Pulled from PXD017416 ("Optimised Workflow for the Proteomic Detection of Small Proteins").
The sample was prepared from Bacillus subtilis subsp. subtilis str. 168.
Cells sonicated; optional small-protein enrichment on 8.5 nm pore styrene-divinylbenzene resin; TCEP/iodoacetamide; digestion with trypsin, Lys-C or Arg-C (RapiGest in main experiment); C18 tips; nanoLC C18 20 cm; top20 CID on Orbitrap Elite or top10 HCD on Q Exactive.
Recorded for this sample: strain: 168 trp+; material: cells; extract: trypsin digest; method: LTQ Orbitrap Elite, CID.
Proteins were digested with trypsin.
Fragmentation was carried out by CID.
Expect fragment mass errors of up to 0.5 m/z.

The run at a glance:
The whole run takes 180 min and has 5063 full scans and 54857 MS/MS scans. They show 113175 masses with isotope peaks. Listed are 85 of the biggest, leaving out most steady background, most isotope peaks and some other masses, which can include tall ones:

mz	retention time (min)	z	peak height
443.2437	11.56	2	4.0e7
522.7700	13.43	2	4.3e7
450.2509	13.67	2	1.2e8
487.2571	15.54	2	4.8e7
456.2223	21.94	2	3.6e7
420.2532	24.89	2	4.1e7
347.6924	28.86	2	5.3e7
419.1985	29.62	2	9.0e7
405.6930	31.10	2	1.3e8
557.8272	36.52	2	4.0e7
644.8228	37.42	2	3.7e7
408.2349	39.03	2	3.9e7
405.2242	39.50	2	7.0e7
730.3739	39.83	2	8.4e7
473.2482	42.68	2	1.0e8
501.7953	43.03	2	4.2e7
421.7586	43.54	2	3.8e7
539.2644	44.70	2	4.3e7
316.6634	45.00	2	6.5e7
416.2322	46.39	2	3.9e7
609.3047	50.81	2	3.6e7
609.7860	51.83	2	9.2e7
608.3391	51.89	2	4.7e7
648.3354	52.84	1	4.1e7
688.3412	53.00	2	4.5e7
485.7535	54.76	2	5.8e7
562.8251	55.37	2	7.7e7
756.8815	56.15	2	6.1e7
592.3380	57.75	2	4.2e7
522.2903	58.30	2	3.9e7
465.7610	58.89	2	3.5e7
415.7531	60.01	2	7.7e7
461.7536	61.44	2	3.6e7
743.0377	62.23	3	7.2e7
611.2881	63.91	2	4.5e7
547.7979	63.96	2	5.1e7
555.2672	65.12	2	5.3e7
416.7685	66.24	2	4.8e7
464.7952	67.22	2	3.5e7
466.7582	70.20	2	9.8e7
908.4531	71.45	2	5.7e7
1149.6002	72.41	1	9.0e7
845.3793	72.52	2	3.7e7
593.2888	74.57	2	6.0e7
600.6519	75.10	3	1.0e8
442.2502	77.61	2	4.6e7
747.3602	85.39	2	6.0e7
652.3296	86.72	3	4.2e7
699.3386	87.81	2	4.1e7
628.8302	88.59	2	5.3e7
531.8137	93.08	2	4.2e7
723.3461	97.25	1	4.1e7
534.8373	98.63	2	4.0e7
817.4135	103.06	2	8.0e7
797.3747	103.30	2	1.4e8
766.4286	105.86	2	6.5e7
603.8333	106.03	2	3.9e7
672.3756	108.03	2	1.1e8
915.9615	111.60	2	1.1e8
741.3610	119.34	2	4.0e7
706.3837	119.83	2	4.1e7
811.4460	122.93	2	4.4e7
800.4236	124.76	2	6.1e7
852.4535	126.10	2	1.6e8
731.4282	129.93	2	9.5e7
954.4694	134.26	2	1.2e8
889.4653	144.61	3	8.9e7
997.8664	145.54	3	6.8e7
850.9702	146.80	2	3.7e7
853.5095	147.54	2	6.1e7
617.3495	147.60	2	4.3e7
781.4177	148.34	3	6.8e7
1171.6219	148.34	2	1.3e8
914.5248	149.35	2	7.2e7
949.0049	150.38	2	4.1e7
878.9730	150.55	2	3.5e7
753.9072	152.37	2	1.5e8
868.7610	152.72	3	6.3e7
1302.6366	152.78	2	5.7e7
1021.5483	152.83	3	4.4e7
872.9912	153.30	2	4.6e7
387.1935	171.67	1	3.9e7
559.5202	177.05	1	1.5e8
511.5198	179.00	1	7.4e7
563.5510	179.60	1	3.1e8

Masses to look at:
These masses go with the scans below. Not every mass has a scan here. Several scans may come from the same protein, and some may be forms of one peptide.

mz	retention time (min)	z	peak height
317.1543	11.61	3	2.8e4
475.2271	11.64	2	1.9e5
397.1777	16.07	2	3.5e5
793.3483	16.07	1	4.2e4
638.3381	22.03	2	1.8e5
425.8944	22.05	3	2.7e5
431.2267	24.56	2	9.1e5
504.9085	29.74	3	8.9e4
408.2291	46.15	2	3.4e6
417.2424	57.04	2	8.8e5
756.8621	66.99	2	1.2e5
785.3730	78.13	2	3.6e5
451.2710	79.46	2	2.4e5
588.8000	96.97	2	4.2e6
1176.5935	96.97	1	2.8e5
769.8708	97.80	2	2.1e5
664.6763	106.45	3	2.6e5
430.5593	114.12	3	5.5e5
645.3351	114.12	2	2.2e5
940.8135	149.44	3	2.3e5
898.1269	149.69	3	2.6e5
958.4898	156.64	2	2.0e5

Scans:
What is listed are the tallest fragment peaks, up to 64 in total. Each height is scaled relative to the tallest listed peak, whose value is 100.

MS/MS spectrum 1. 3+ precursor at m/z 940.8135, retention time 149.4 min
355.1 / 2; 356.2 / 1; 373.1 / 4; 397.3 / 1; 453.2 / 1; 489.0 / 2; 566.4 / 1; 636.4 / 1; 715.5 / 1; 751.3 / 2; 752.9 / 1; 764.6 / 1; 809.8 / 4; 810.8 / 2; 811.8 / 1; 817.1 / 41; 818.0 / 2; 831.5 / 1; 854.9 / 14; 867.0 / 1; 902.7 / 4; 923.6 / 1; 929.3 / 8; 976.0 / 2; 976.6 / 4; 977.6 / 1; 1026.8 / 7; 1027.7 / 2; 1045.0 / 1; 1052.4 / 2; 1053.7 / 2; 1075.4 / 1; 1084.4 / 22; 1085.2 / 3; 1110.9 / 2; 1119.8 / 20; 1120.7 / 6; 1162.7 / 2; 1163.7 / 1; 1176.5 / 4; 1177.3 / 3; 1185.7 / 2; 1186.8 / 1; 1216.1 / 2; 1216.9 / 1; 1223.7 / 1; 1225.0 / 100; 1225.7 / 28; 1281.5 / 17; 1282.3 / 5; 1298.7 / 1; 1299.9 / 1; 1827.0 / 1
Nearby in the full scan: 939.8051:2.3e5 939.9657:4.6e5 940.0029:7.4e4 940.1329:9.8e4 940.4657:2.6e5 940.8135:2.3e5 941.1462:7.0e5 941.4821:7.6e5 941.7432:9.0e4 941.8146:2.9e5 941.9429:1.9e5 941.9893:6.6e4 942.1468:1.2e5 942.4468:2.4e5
Fragment matches: 976.6 [y8] | 1162.7 [y10 +AD] | 809.8 [y15²⁺] | 902.7 [y17²⁺ +AD] | 1026.8 [y19²⁺ +TF] | 1084.4 [y20²⁺ +D] | 1119.8 [y21²⁺ +A] | 1176.5 [y22²⁺ +L] | 817.1 [y23³⁺ +P] | 1281.5 [y24²⁺ +L] | 854.9 [y24³⁺] | 373.1 [b3 +QML] | 1185.7 [b11-H2O] | 1225.0 [y23²⁺ or b23²⁺] | 977.6 [y8 isotope] | 1163.7 [y10 isotope] | 1186.8 [b11-H2O isotope]
Peptide: QMLPLADTFADIGATIADNFQTNKPK (confidence 99%)
Protein: Phosphopentomutase (drm, P46353)

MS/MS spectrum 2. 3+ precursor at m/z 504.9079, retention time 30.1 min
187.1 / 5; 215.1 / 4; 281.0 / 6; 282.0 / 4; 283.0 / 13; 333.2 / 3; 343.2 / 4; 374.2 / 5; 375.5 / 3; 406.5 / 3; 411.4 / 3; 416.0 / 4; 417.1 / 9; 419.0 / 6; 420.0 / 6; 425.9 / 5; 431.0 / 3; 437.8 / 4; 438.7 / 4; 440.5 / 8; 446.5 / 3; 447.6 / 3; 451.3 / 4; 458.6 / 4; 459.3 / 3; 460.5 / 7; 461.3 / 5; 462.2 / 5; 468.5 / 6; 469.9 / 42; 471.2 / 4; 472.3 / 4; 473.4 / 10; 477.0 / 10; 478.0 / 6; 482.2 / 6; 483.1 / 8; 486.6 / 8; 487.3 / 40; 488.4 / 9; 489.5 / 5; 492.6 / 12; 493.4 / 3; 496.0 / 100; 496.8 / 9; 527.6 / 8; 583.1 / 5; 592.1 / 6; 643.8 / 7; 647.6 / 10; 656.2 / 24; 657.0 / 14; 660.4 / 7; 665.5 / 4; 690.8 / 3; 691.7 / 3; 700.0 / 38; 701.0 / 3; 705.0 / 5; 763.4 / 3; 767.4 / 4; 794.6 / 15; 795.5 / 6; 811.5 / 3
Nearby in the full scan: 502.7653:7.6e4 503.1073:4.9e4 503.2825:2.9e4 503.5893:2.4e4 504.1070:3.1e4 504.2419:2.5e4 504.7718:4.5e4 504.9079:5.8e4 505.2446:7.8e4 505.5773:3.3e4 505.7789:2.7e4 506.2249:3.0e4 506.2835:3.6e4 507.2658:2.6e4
Fragment matches: 700.0 [y13²⁺]
Peptide: ISDIYDGEGITSSR (confidence 60%)
Protein: Phosphopentomutase (drm, P46353), if the peptide is right

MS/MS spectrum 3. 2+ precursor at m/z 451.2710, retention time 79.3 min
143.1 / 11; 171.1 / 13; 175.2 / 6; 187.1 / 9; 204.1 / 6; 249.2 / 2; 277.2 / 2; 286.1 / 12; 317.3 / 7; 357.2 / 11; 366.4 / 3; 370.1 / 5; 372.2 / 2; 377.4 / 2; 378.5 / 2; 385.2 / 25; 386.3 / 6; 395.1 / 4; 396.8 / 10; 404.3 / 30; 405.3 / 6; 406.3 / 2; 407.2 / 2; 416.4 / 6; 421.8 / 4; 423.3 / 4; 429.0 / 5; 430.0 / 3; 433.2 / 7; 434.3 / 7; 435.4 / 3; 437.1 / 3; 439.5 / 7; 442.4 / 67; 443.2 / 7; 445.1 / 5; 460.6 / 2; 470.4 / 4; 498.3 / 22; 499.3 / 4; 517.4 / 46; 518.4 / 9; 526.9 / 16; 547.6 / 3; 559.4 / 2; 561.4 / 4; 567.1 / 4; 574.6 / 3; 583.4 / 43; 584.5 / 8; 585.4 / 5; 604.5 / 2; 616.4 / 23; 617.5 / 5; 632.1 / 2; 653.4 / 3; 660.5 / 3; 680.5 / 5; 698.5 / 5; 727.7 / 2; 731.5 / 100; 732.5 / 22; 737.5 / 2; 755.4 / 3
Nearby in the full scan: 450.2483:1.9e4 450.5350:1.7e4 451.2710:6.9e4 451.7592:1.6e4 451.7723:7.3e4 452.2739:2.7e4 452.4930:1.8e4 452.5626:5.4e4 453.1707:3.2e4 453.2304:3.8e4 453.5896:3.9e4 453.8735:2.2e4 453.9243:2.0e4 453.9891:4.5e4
Fragment matches: 204.1 [y2 +GK] | 317.3 [y3 +I] | 404.3 [y4 +S] | 517.4 [y5 +I] | 616.4 [y6 +V] | 731.5 [y7 +D] | 171.1 [b2 +GL] | 286.1 [b3 +D] | 385.2 [b4 +V] | 498.3 [b5 +I] | 698.5 [b7 +SI] | 755.4 [b8 +G] | 187.1 [y2-NH3] | 680.5 [b7-H2O] | 737.5 [b8-H2O] | 143.1 [a2] | 357.2 [y7-H2O²⁺ or a4] | 442.4 [precursor-H2O²⁺] | 405.3 [y4 isotope] | 518.4 [y5 isotope] | 617.5 [y6 isotope] | 732.5 [y7 isotope]
Peptide: GLDVISIGK (confidence 99%)
Protein: Phosphopentomutase (drm, P46353)

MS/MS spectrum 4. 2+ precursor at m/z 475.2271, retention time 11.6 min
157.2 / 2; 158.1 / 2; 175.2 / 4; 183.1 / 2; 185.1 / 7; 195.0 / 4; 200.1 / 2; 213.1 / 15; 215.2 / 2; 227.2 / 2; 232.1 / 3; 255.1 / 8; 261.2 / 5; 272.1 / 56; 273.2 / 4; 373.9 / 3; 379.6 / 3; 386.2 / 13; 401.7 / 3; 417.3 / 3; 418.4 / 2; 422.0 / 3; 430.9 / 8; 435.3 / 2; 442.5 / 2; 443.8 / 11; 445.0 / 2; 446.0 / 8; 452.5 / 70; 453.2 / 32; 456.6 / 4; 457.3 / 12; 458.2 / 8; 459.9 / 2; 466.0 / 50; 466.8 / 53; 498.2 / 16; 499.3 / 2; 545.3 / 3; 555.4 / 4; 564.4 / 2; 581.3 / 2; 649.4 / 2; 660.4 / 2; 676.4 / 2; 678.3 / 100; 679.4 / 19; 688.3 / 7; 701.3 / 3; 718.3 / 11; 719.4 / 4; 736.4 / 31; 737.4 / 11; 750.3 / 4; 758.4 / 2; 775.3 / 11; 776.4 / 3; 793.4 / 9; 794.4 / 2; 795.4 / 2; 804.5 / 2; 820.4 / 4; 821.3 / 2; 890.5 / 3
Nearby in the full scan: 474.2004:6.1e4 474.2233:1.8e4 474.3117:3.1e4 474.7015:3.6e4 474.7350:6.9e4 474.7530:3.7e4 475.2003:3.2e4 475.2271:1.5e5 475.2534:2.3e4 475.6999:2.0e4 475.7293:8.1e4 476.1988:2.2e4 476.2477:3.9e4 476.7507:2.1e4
Fragment matches: 175.2 [y1 +R] | 232.1 [y2 +G] | 452.5 [y4 +GY] | 581.3 [y5 +E] | 678.3 [y6 +P] | 793.4 [y7 +D] | 272.1 [b2 +RD] | 498.2 [b4 +PE] | 555.4 [b5 +G] | 718.3 [b6 +Y] | 775.3 [b7 +G] | 157.2 [y1-H2O] | 158.1 [y1-NH3] | 660.4 [y6-H2O] | 255.1 [b2-NH3] | 701.3 [b6-NH3] | 758.4 [b7-NH3] | 466.0 [precursor-H2O²⁺] | 499.3 [b4 isotope] | 679.4 [y6 isotope] | 719.4 [b6 isotope] | 794.4 [y7 isotope]
Peptide: RDPEGYGR (confidence 99%)
Protein: Phosphopentomutase (drm, P46353)

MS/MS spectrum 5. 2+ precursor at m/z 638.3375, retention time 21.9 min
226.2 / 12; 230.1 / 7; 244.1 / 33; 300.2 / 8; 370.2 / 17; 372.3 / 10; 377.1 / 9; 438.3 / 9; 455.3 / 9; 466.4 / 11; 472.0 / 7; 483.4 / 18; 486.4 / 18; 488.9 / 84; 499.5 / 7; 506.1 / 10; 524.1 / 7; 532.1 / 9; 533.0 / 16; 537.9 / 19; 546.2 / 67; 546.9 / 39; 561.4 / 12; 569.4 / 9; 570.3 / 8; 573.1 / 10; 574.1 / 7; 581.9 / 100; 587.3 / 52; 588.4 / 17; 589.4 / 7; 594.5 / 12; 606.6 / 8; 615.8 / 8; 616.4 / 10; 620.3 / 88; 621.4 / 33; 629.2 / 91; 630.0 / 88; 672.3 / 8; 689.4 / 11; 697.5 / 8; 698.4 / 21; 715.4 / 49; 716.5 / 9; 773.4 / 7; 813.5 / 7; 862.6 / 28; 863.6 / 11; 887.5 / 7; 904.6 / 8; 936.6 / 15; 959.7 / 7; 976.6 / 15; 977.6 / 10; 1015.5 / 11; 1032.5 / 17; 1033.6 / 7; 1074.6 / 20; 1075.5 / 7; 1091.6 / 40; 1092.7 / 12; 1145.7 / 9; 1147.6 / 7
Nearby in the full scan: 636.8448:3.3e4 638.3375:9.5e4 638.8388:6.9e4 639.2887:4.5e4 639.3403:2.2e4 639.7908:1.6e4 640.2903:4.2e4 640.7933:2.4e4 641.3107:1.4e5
Fragment matches: 244.1 [y2 +PK] | 372.3 [y3 +K] | 486.4 [y4 +N] | 587.3 [y5 +T] | 715.4 [y6 +Q] | 862.6 [y7 +F] | 976.6 [y8 +N] | 488.9 [y8²⁺] | 1091.6 [y9 +D] | 546.2 [y9²⁺] | 581.9 [y10²⁺ +A] | 300.2 [b3 +IAD] | 561.4 [b5 +NF] | 689.4 [b6 +Q] | 904.6 [b8 +TN] | 1032.5 [b9 +K] | 226.2 [y2-H2O] | 569.4 [y5-H2O] | 698.4 [y6-NH3] | 672.3 [b6-NH3] | 773.4 [b7-NH3] | 887.5 [b8-NH3] | 1015.5 [b9-NH3] | 629.2 [precursor-H2O²⁺] | 588.4 [y5 isotope] | 716.5 [y6 isotope] | 863.6 [y7 isotope] | 977.6 [y8 isotope] | 1033.6 [b9 isotope] | 1092.7 [y9 isotope]
Peptide: IADNFQTNKPK (confidence 99%)
Protein: Phosphopentomutase (drm, P46353)

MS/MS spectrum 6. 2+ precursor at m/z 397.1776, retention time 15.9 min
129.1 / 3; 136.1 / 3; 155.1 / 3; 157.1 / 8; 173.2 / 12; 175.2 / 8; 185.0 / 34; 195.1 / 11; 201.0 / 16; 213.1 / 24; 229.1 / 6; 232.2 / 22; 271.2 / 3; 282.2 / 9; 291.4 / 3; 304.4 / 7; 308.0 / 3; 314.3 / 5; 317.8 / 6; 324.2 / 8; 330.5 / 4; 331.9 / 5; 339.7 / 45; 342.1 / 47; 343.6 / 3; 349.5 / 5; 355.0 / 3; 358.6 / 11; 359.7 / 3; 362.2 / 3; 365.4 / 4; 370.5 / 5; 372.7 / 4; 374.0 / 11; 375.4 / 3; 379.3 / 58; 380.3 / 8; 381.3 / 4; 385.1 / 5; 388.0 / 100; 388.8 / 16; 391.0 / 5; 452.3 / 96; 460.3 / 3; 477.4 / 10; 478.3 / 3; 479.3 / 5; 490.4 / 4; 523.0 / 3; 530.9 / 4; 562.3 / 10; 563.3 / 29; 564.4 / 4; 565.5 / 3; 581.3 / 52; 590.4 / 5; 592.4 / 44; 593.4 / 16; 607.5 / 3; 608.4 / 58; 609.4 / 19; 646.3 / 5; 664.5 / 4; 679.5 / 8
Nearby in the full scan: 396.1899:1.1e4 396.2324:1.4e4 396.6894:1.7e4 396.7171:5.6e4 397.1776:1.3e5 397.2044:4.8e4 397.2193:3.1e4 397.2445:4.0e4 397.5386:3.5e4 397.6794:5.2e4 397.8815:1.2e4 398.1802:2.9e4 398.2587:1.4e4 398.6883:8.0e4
Relative to scan 4, this peptide measures about 156.10 Da lighter. Recurring here: that scan's y1, y2, y4 and y5. Shifted by that mass: that scan's b4 to 342.1 (b3 here), b6 to 562.3 (b5 here).
Fragment matches: 175.2 [y1 +R] | 232.2 [y2 +G] | 452.3 [y4 +GY] | 581.3 [y5 +E] | 339.7 [y6²⁺ +P] | 213.1 [b2 +DP] | 342.1 [b3 +E] | 562.3 [b5 +GY] | 157.1 [y1-H2O] | 563.3 [y5-H2O] | 195.1 [b2-H2O] | 324.2 [b3-H2O] | 185.0 [a2] | 388.0 [precursor-H2O²⁺] | 136.1 [Y immonium] | 564.4 [y5-H2O isotope]
Peptide: DPEGYGR (confidence 95%)
Protein: Phosphopentomutase (drm, P46353)

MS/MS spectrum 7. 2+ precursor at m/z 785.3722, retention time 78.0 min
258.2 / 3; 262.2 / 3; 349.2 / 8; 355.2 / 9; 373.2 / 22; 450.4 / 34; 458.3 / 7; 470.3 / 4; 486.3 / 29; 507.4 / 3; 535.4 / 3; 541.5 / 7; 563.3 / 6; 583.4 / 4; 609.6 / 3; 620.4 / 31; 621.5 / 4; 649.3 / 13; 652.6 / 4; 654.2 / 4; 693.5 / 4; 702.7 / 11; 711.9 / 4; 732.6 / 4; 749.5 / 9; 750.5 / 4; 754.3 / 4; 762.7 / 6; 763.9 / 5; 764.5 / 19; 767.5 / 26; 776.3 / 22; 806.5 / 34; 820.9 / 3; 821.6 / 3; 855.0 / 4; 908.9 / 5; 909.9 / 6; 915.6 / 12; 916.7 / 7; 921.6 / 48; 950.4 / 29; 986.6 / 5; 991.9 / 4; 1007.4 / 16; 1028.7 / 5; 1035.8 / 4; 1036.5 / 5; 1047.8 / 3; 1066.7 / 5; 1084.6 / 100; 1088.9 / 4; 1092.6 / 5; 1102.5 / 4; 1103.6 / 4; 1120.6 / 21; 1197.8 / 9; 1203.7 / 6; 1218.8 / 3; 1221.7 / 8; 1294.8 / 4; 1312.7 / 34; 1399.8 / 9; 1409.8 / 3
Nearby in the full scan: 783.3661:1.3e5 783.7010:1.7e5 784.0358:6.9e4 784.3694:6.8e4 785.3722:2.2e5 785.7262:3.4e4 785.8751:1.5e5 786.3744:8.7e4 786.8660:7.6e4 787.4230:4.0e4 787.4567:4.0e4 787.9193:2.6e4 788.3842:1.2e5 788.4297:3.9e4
Fragment matches: 262.2 [y2 +SR] | 349.2 [y3 +S] | 450.4 [y4 +T] | 563.3 [y5 +I] | 620.4 [y6 +G] | 749.5 [y7 +E] | 806.5 [y8 +G] | 921.6 [y9 +D] | 1084.6 [y10 +Y] | 1197.8 [y11 +I] | 1312.7 [y12 +D] | 1399.8 [y13 +S] | 258.2 [b2 +(cam)-IS] | 373.2 [b3 +D] | 486.3 [b4 +I] | 649.3 [b5 +Y] | 764.5 [b6 +D] | 821.6 [b7 +G] | 950.4 [b8 +E] | 1007.4 [b9 +G] | 1120.6 [b10 +I] | 1221.7 [b11 +T] | 1294.8 [y12-H2O] | 355.2 [b3-H2O] | 1203.7 [b11-H2O] | 458.3 [a4] | 1092.6 [a10] | 776.3 [precursor-H2O²⁺] | 750.5 [y7 isotope]
Peptide: (cam)-ISDIYDGEGITSSR (confidence 90%)
Protein: Phosphopentomutase (drm, P46353)

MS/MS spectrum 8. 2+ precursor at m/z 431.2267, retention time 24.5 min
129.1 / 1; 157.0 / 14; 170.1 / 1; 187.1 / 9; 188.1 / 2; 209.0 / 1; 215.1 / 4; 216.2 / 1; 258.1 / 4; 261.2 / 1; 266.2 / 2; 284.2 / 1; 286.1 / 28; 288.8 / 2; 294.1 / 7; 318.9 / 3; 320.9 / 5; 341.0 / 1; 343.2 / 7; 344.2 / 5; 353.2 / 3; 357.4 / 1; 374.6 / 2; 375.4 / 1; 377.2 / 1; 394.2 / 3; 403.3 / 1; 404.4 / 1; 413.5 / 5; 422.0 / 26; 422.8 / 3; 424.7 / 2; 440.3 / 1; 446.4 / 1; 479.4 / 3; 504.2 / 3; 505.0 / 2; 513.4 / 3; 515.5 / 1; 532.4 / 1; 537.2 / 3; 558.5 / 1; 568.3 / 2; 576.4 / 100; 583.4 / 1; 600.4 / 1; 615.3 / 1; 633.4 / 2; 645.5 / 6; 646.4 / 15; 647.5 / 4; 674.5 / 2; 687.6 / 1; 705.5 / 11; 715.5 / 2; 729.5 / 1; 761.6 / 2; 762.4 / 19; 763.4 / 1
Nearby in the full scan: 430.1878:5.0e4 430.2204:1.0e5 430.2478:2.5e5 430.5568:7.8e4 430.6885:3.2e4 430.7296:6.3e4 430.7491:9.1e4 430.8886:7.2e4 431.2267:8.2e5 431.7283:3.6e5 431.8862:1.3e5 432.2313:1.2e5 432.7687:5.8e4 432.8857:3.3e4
Fragment matches: 294.1 [y2 +FK] | 479.4 [y4 +GQ] | 576.4 [y5 +P] | 288.8 [y5²⁺] | 705.5 [y6 +E] | 353.2 [y6²⁺] | 762.4 [y7 +G] | 157.0 [b2 +VG] | 286.1 [b3 +E] | 715.5 [b7] | 258.1 [a3] | 763.4 [y7 isotope]
Peptide: VGEPGQFK (confidence 99%)
Protein: Phosphopentomutase (drm, P46353)

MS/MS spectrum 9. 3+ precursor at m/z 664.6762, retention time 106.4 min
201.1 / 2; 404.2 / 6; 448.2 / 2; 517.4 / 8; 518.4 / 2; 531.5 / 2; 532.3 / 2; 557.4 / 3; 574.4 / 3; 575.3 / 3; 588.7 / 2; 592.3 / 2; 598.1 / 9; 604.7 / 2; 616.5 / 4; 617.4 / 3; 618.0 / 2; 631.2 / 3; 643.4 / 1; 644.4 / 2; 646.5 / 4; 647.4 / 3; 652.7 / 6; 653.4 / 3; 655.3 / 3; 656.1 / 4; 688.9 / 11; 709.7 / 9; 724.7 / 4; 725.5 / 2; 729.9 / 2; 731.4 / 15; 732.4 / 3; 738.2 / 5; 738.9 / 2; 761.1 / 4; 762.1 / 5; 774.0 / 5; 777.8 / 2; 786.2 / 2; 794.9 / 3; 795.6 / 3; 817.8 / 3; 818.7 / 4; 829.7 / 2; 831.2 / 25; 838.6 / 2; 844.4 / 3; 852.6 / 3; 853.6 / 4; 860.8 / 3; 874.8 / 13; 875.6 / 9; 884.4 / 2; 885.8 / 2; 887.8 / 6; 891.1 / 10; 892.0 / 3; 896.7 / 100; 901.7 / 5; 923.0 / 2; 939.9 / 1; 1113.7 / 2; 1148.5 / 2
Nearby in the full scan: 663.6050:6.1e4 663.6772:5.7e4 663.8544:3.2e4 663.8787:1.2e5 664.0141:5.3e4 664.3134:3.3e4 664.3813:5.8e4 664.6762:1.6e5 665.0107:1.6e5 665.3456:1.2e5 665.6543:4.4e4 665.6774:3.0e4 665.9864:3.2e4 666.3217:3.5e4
Against scan 3, this peptide measures about 1090.48 Da heavier. The peaks in common include scan 3's y4, y5, y6 and y7.
Fragment matches: 404.2 [y4] | 517.4 [y5 +I] | 616.5 [y6 +V] | 731.4 [y7 +D] | 901.7 [y9 +GL] | 709.7 [y13²⁺] | 774.0 [y14²⁺ +E] | 831.2 [y15²⁺ +N] | 896.7 [y16²⁺ +M] | 598.1 [y16³⁺] | 1148.5 [b10] | 688.9 [b12²⁺ +LD] | 794.9 [b14²⁺ +VI] | 838.6 [b15²⁺ +S] | 518.4 [y5 isotope] | 732.4 [y7 isotope]
Peptide: TVMNELKDC(cam)GLDVISIGK (confidence 99%)
Protein: Phosphopentomutase (drm, P46353)

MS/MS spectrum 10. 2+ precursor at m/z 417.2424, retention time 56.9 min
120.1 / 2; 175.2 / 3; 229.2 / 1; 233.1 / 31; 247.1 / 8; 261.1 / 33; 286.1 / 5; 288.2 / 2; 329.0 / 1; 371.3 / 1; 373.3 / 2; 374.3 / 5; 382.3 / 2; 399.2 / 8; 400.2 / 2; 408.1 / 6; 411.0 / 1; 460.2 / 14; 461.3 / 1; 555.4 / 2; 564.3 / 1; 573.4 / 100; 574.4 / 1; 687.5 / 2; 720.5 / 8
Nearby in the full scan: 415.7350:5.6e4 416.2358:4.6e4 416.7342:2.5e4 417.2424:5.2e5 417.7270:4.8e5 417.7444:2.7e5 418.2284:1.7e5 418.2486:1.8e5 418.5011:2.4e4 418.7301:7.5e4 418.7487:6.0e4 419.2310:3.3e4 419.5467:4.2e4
Fragment matches: 373.3 [y3 +PEK] | 460.2 [y4 +S] | 573.4 [y5 +L] | 720.5 [y6 +F] | 261.1 [b2 +LF] | 374.3 [b3 +L] | 687.5 [b6 +SPE] | 233.1 [a2] | 120.1 [F immonium] | 574.4 [y5 isotope]
Peptide: LFLSPEK (confidence 85%)

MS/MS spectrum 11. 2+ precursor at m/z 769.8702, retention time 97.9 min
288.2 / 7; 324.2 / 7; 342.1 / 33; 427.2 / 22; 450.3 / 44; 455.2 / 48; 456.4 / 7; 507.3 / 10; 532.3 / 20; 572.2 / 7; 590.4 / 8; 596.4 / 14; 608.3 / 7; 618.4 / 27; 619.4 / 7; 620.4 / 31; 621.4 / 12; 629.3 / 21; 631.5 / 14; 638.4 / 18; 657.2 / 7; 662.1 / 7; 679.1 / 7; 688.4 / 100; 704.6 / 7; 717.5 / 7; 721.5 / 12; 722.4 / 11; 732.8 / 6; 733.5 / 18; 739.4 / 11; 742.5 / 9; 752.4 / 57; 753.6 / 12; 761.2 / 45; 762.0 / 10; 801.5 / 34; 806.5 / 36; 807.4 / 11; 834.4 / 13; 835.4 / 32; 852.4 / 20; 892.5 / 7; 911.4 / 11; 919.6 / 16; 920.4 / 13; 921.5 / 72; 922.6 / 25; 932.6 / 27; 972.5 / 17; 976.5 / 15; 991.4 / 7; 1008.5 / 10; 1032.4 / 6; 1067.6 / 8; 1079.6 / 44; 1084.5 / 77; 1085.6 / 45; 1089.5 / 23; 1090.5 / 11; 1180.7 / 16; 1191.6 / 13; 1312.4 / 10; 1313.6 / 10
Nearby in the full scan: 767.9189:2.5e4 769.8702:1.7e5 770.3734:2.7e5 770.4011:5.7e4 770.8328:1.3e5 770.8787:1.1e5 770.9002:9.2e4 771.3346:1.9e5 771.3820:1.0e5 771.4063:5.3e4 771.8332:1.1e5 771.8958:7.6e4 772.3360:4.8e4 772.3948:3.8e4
Against scan 7, the neutral mass is about 31.00 Da lighter. Recurring here: that scan's y4, y6, y8, y9, y10 and y12. Moved by the same mass: that scan's b3 to 342.1, b4 to 455.2, b5 to 618.4, b6 to 733.5, b8 to 919.6.
Fragment matches: 450.3 [y4] | 620.4 [y6 +GI] | 806.5 [y8 +GE] | 921.5 [y9 +D] | 1084.5 [y10 +Y] | 1312.4 [y12 +DI] | 657.2 [y12²⁺] | 342.1 [b3 +(+26)-ISD] | 455.2 [b4 +I] | 618.4 [b5 +Y] | 733.5 [b6 +D] | 919.6 [b8 +GE] | 976.5 [b9 +G] | 1089.5 [b10 +I] | 1067.6 [y10-NH3] | 324.2 [b3-H2O] | 427.2 [a4] | 761.2 [precursor-H2O²⁺] | 456.4 [b4 isotope] | 619.4 [b5 isotope] | 621.4 [y6 isotope] | 807.4 [y8 isotope] | 922.6 [y9 isotope] | 1085.6 [y10 isotope] | 1090.5 [b10 isotope] | 1313.6 [y12 isotope]
Peptide: (+26)-ISDIYDGEGITSSR (confidence 90%)
Protein: Phosphopentomutase (drm, P46353)

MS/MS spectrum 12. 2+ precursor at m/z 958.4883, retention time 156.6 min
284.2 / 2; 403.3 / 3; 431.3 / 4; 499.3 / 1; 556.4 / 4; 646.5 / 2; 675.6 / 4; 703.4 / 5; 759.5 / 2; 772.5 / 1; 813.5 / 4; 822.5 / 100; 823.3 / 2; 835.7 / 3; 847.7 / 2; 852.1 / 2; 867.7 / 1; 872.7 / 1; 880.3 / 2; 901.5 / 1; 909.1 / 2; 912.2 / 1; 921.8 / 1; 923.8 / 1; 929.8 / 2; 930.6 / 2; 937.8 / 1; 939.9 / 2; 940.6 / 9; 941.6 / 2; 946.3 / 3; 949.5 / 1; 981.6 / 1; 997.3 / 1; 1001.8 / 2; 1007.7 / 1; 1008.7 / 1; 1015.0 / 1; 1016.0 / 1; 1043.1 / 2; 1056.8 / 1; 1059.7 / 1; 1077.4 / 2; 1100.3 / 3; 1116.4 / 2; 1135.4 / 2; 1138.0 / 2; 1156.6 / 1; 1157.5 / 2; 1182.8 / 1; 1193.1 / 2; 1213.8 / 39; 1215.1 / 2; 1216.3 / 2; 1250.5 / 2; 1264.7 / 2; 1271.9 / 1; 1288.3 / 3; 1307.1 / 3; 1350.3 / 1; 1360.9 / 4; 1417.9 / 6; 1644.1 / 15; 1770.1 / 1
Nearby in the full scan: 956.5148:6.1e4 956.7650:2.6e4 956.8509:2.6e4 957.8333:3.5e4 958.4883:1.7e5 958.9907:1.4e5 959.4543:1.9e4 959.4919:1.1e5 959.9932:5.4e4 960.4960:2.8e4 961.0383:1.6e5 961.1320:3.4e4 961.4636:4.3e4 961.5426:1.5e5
Fragment matches: 646.5 [y5] | 759.5 [y6 +L] | 1213.8 [y10] | 1360.9 [y11 +F] | 1417.9 [y12 +G] | 1644.1 [y14 +PE] | 822.5 [y14²⁺] | 556.4 [b5] | 703.4 [b6 +F] | 813.5 [y14-H2O²⁺] | 675.6 [a6]
Peptide: (+26)-VFPEGFPDELLQELEK (confidence 80%)
Protein: Phosphopentomutase (drm, P46353), if the peptide is right

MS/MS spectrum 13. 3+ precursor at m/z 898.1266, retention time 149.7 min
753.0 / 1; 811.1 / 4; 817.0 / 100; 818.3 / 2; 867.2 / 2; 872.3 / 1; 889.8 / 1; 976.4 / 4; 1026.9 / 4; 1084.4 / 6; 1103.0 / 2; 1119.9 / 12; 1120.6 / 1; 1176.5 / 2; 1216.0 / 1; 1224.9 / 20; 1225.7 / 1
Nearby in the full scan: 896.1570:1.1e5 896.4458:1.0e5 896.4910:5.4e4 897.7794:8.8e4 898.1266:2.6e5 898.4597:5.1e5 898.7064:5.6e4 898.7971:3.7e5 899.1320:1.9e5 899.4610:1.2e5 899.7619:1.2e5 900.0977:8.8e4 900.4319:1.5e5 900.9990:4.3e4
Compared with scan 1, this peptide measures about 128.06 Da lighter. Shared peaks include scan 1's y19²⁺, y20²⁺, y21²⁺, y22²⁺ and y23³⁺.
Fragment matches: 1026.9 [y19²⁺] | 1084.4 [y20²⁺ +D] | 1119.9 [y21²⁺ +A] | 1176.5 [y22²⁺ +L] | 817.0 [y23³⁺ +P] | 1224.9 [y23²⁺ or b23²⁺]
Peptide: MLPLADTFADIGATIADNFQTNKPK (confidence 90%)
Protein: Phosphopentomutase (drm, P46353)

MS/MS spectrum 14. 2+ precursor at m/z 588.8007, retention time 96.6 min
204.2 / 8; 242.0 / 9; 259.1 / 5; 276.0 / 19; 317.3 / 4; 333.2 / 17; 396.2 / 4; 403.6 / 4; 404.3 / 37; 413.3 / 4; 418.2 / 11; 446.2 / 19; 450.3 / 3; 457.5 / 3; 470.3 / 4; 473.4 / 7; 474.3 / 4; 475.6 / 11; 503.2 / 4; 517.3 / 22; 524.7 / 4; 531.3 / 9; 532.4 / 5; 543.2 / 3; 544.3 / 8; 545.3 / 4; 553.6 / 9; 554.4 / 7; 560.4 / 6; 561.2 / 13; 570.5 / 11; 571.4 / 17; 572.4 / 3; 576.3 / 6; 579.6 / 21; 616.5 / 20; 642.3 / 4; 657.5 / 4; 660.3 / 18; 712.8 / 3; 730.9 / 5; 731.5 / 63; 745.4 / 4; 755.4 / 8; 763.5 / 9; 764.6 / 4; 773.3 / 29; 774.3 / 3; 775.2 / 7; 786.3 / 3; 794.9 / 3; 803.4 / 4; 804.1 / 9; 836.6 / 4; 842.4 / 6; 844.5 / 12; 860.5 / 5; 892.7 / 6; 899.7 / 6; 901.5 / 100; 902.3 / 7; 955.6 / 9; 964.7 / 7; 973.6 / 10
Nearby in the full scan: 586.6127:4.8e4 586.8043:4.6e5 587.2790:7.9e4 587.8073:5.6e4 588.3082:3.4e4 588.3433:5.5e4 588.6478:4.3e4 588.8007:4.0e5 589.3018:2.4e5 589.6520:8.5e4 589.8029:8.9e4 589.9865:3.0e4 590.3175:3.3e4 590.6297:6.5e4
Against scan 3, the neutral mass is about 275.06 Da heavier. The peaks in common include that scan's y2, y3, y4, y5, y6 and y7. Moved by the same mass: that scan's b2 to 446.2 (b4 here), b3 to 561.2 (b5 here), b4 to 660.3 (b6 here), b5 to 773.3 (b7 here), b7 to 973.6 (b9 here).
Fragment matches: 204.2 [y2 +GK] | 317.3 [y3 +I] | 404.3 [y4 +S] | 517.3 [y5 +I] | 616.5 [y6 +V] | 731.5 [y7 +D] | 844.5 [y8 +L] | 901.5 [y9 +G] | 531.3 [y10²⁺ +C(cam)] | 276.0 [b2 +DC(cam)] | 333.2 [b3 +G] | 446.2 [b4 +L] | 561.2 [b5 +D] | 660.3 [b6 +V] | 773.3 [b7 +I] | 860.5 [b8 +S] | 973.6 [b9 +I] | 543.2 [b5-H2O] | 642.3 [b6-H2O] | 755.4 [b7-H2O] | 842.4 [b8-H2O] | 418.2 [a4] | 745.4 [a7] | 774.3 [b7 isotope] | 902.3 [y9 isotope]
Peptide: DC(cam)GLDVISIGK (confidence 99%)
Protein: Phosphopentomutase (drm, P46353)

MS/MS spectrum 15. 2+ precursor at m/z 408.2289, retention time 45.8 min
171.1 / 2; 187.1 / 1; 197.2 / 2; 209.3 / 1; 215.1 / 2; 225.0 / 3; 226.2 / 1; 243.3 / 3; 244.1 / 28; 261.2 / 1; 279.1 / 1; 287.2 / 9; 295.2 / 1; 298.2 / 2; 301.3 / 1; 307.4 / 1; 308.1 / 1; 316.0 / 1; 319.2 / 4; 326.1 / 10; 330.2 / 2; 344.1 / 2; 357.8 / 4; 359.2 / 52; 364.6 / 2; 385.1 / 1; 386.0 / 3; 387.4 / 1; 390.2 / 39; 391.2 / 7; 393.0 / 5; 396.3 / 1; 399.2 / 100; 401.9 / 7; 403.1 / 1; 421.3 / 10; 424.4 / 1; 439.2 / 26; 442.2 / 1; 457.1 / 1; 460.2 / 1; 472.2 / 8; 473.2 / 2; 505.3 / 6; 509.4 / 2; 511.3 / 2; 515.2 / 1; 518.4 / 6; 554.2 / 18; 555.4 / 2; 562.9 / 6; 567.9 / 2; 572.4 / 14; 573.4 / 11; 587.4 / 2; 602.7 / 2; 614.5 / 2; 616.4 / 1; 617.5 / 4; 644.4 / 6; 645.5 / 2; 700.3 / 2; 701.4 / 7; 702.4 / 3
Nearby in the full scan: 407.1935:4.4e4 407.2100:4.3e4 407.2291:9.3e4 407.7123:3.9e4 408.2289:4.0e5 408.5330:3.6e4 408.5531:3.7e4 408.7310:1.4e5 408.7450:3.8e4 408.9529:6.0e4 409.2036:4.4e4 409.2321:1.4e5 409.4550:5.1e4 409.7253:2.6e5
Fragment matches: 244.1 [y2 +PK] | 359.2 [y3 +D] | 472.2 [y4 +L] | 287.2 [y5²⁺ +T] | 243.3 [b2 +EL] | 572.4 [b5 +TLD] | 225.0 [b2-H2O] | 326.1 [b3-H2O] | 439.2 [b4-H2O] | 554.2 [b5-H2O] | 215.1 [a2] | 399.2 [precursor-H2O²⁺] | 473.2 [y4 isotope]
Peptide: ELTLDPK (confidence 60%)
Protein: Phosphopentomutase (drm, P46353), if the peptide is right

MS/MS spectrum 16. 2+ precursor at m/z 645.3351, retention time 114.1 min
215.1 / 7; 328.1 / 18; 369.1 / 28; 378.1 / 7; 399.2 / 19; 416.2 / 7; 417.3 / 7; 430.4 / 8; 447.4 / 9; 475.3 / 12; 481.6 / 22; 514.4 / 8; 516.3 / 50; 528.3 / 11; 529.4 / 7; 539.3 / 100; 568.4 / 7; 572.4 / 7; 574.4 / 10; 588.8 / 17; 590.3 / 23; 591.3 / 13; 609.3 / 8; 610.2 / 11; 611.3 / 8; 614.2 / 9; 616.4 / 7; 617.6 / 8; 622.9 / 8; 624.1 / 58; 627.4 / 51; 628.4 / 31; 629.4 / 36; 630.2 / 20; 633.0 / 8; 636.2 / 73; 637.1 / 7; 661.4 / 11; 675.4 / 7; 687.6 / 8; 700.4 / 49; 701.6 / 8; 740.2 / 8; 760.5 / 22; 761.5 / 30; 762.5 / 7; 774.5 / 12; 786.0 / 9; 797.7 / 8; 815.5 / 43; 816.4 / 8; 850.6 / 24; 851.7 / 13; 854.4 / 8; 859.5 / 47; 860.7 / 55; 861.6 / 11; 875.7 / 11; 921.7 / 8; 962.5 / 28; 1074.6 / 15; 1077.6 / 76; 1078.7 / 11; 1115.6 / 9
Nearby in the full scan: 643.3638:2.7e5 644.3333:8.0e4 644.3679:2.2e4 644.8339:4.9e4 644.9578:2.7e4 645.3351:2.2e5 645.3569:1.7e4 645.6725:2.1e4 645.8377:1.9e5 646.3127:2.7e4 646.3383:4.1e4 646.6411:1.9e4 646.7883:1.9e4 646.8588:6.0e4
Fragment matches: 369.1 [y3 +GHR] | 516.3 [y4 +F] | 629.4 [y5 +L] | 700.4 [y6 +A] | 815.5 [y7 +D] | 962.5 [y8 +F] | 1077.6 [y9 +D] | 539.3 [y9²⁺] | 588.8 [y10²⁺ +V] | 328.1 [b3 +LVD] | 475.3 [b4 +F] | 590.3 [b5 +D] | 661.4 [b6 +A] | 774.5 [b7 +L] | 1115.6 [b10 +FGH] | 572.4 [b5-H2O] | 447.4 [a4] | 636.2 [precursor-H2O²⁺] | 701.6 [y6 isotope] | 816.4 [y7 isotope] | 1078.7 [y9 isotope]
Peptide: LVDFDALFGHR (confidence 99%)
Protein: Phosphopentomutase (drm, P46353)

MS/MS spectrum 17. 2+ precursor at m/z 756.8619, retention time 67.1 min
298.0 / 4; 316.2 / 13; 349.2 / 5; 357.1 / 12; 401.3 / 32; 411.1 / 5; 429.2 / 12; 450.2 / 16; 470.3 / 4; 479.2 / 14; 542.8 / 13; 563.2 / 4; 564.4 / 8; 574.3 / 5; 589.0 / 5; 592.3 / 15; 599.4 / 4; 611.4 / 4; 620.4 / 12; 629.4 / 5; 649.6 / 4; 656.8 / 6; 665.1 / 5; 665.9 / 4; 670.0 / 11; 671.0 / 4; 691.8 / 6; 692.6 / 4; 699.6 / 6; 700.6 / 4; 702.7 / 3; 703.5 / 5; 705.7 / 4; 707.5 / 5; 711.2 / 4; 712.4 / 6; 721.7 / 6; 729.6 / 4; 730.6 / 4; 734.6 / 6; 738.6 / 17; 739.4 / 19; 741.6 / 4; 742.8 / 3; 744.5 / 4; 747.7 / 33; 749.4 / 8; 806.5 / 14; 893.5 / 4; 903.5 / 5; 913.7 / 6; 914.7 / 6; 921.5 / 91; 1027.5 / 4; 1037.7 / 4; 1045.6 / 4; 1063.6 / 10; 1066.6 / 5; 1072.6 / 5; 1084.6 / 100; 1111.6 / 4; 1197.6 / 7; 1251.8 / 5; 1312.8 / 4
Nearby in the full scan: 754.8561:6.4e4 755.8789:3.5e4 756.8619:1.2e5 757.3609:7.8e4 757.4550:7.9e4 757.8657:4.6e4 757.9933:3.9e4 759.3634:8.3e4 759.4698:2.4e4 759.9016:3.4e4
Compared with scan 7, the neutral mass is about 57.02 Da lighter. Shared peaks include that scan's y5, y6, y7, y8, y9, y10, y11 and y12. Shifted by that mass: scan 7's b3 to 316.2, b4 to 429.2, b5 to 592.3, b6 to 707.5, b8 to 893.5.
Fragment matches: 349.2 [y3 +SSR] | 450.2 [y4 +T] | 563.2 [y5 +I] | 620.4 [y6 +G] | 749.4 [y7 +E] | 806.5 [y8 +G] | 921.5 [y9 +D] | 1084.6 [y10 +Y] | 542.8 [y10²⁺] | 1197.6 [y11 +I] | 599.4 [y11²⁺] | 1312.8 [y12 +D] | 656.8 [y12²⁺] | 316.2 [b3 +ISD] | 429.2 [b4 +I] | 592.3 [b5 +Y] | 707.5 [b6 +D] | 893.5 [b8 +GE] | 1063.6 [b10 +GI] | 903.5 [y9-H2O] | 1066.6 [y10-H2O] | 574.3 [b5-H2O] | 1045.6 [b10-H2O] | 401.3 [a4] | 564.4 [a5] | 747.7 [precursor-H2O²⁺]
Peptide: ISDIYDGEGITSSR (confidence 99%)
Protein: Phosphopentomutase (drm, P46353)

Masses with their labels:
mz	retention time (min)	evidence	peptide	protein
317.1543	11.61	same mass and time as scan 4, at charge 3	RDPEGYGR	drm
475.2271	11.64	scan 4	RDPEGYGR	drm
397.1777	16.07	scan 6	DPEGYGR	drm
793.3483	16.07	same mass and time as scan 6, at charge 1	DPEGYGR	drm
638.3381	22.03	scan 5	IADNFQTNKPK	drm
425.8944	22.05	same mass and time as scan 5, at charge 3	IADNFQTNKPK	drm
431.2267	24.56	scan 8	VGEPGQFK	drm
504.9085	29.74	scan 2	ISDIYDGEGITSSR (uncertain)	drm, if the peptide is right
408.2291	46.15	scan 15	ELTLDPK (uncertain)	drm, if the peptide is right
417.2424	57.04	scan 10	LFLSPEK	-
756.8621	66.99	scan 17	ISDIYDGEGITSSR	drm
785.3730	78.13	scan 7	(cam)-ISDIYDGEGITSSR	drm
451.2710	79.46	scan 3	GLDVISIGK	drm
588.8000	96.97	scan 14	DC(cam)GLDVISIGK	drm
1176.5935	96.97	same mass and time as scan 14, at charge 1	DC(cam)GLDVISIGK	drm
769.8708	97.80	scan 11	(+26)-ISDIYDGEGITSSR	drm
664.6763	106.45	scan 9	TVMNELKDC(cam)GLDVISIGK	drm
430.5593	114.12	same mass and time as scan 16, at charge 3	LVDFDALFGHR	drm
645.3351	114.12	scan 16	LVDFDALFGHR	drm
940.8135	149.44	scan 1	QMLPLADTFADIGATIADNFQTNKPK	drm
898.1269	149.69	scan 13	MLPLADTFADIGATIADNFQTNKPK	drm
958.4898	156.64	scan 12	(+26)-VFPEGFPDELLQELEK (uncertain)	drm, if the peptide is right

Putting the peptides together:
- Scans 1, 3, 4, 5, 6, 7, 8, 9, 11, 13, 14, 16 and 17: 11 peptides of Phosphopentomutase (drm, P46353). These scans cover residues 202-209, 225-256, 284-302 and 359-384 of its 394 residues. Scans 2, 12 and 15 may belong here too.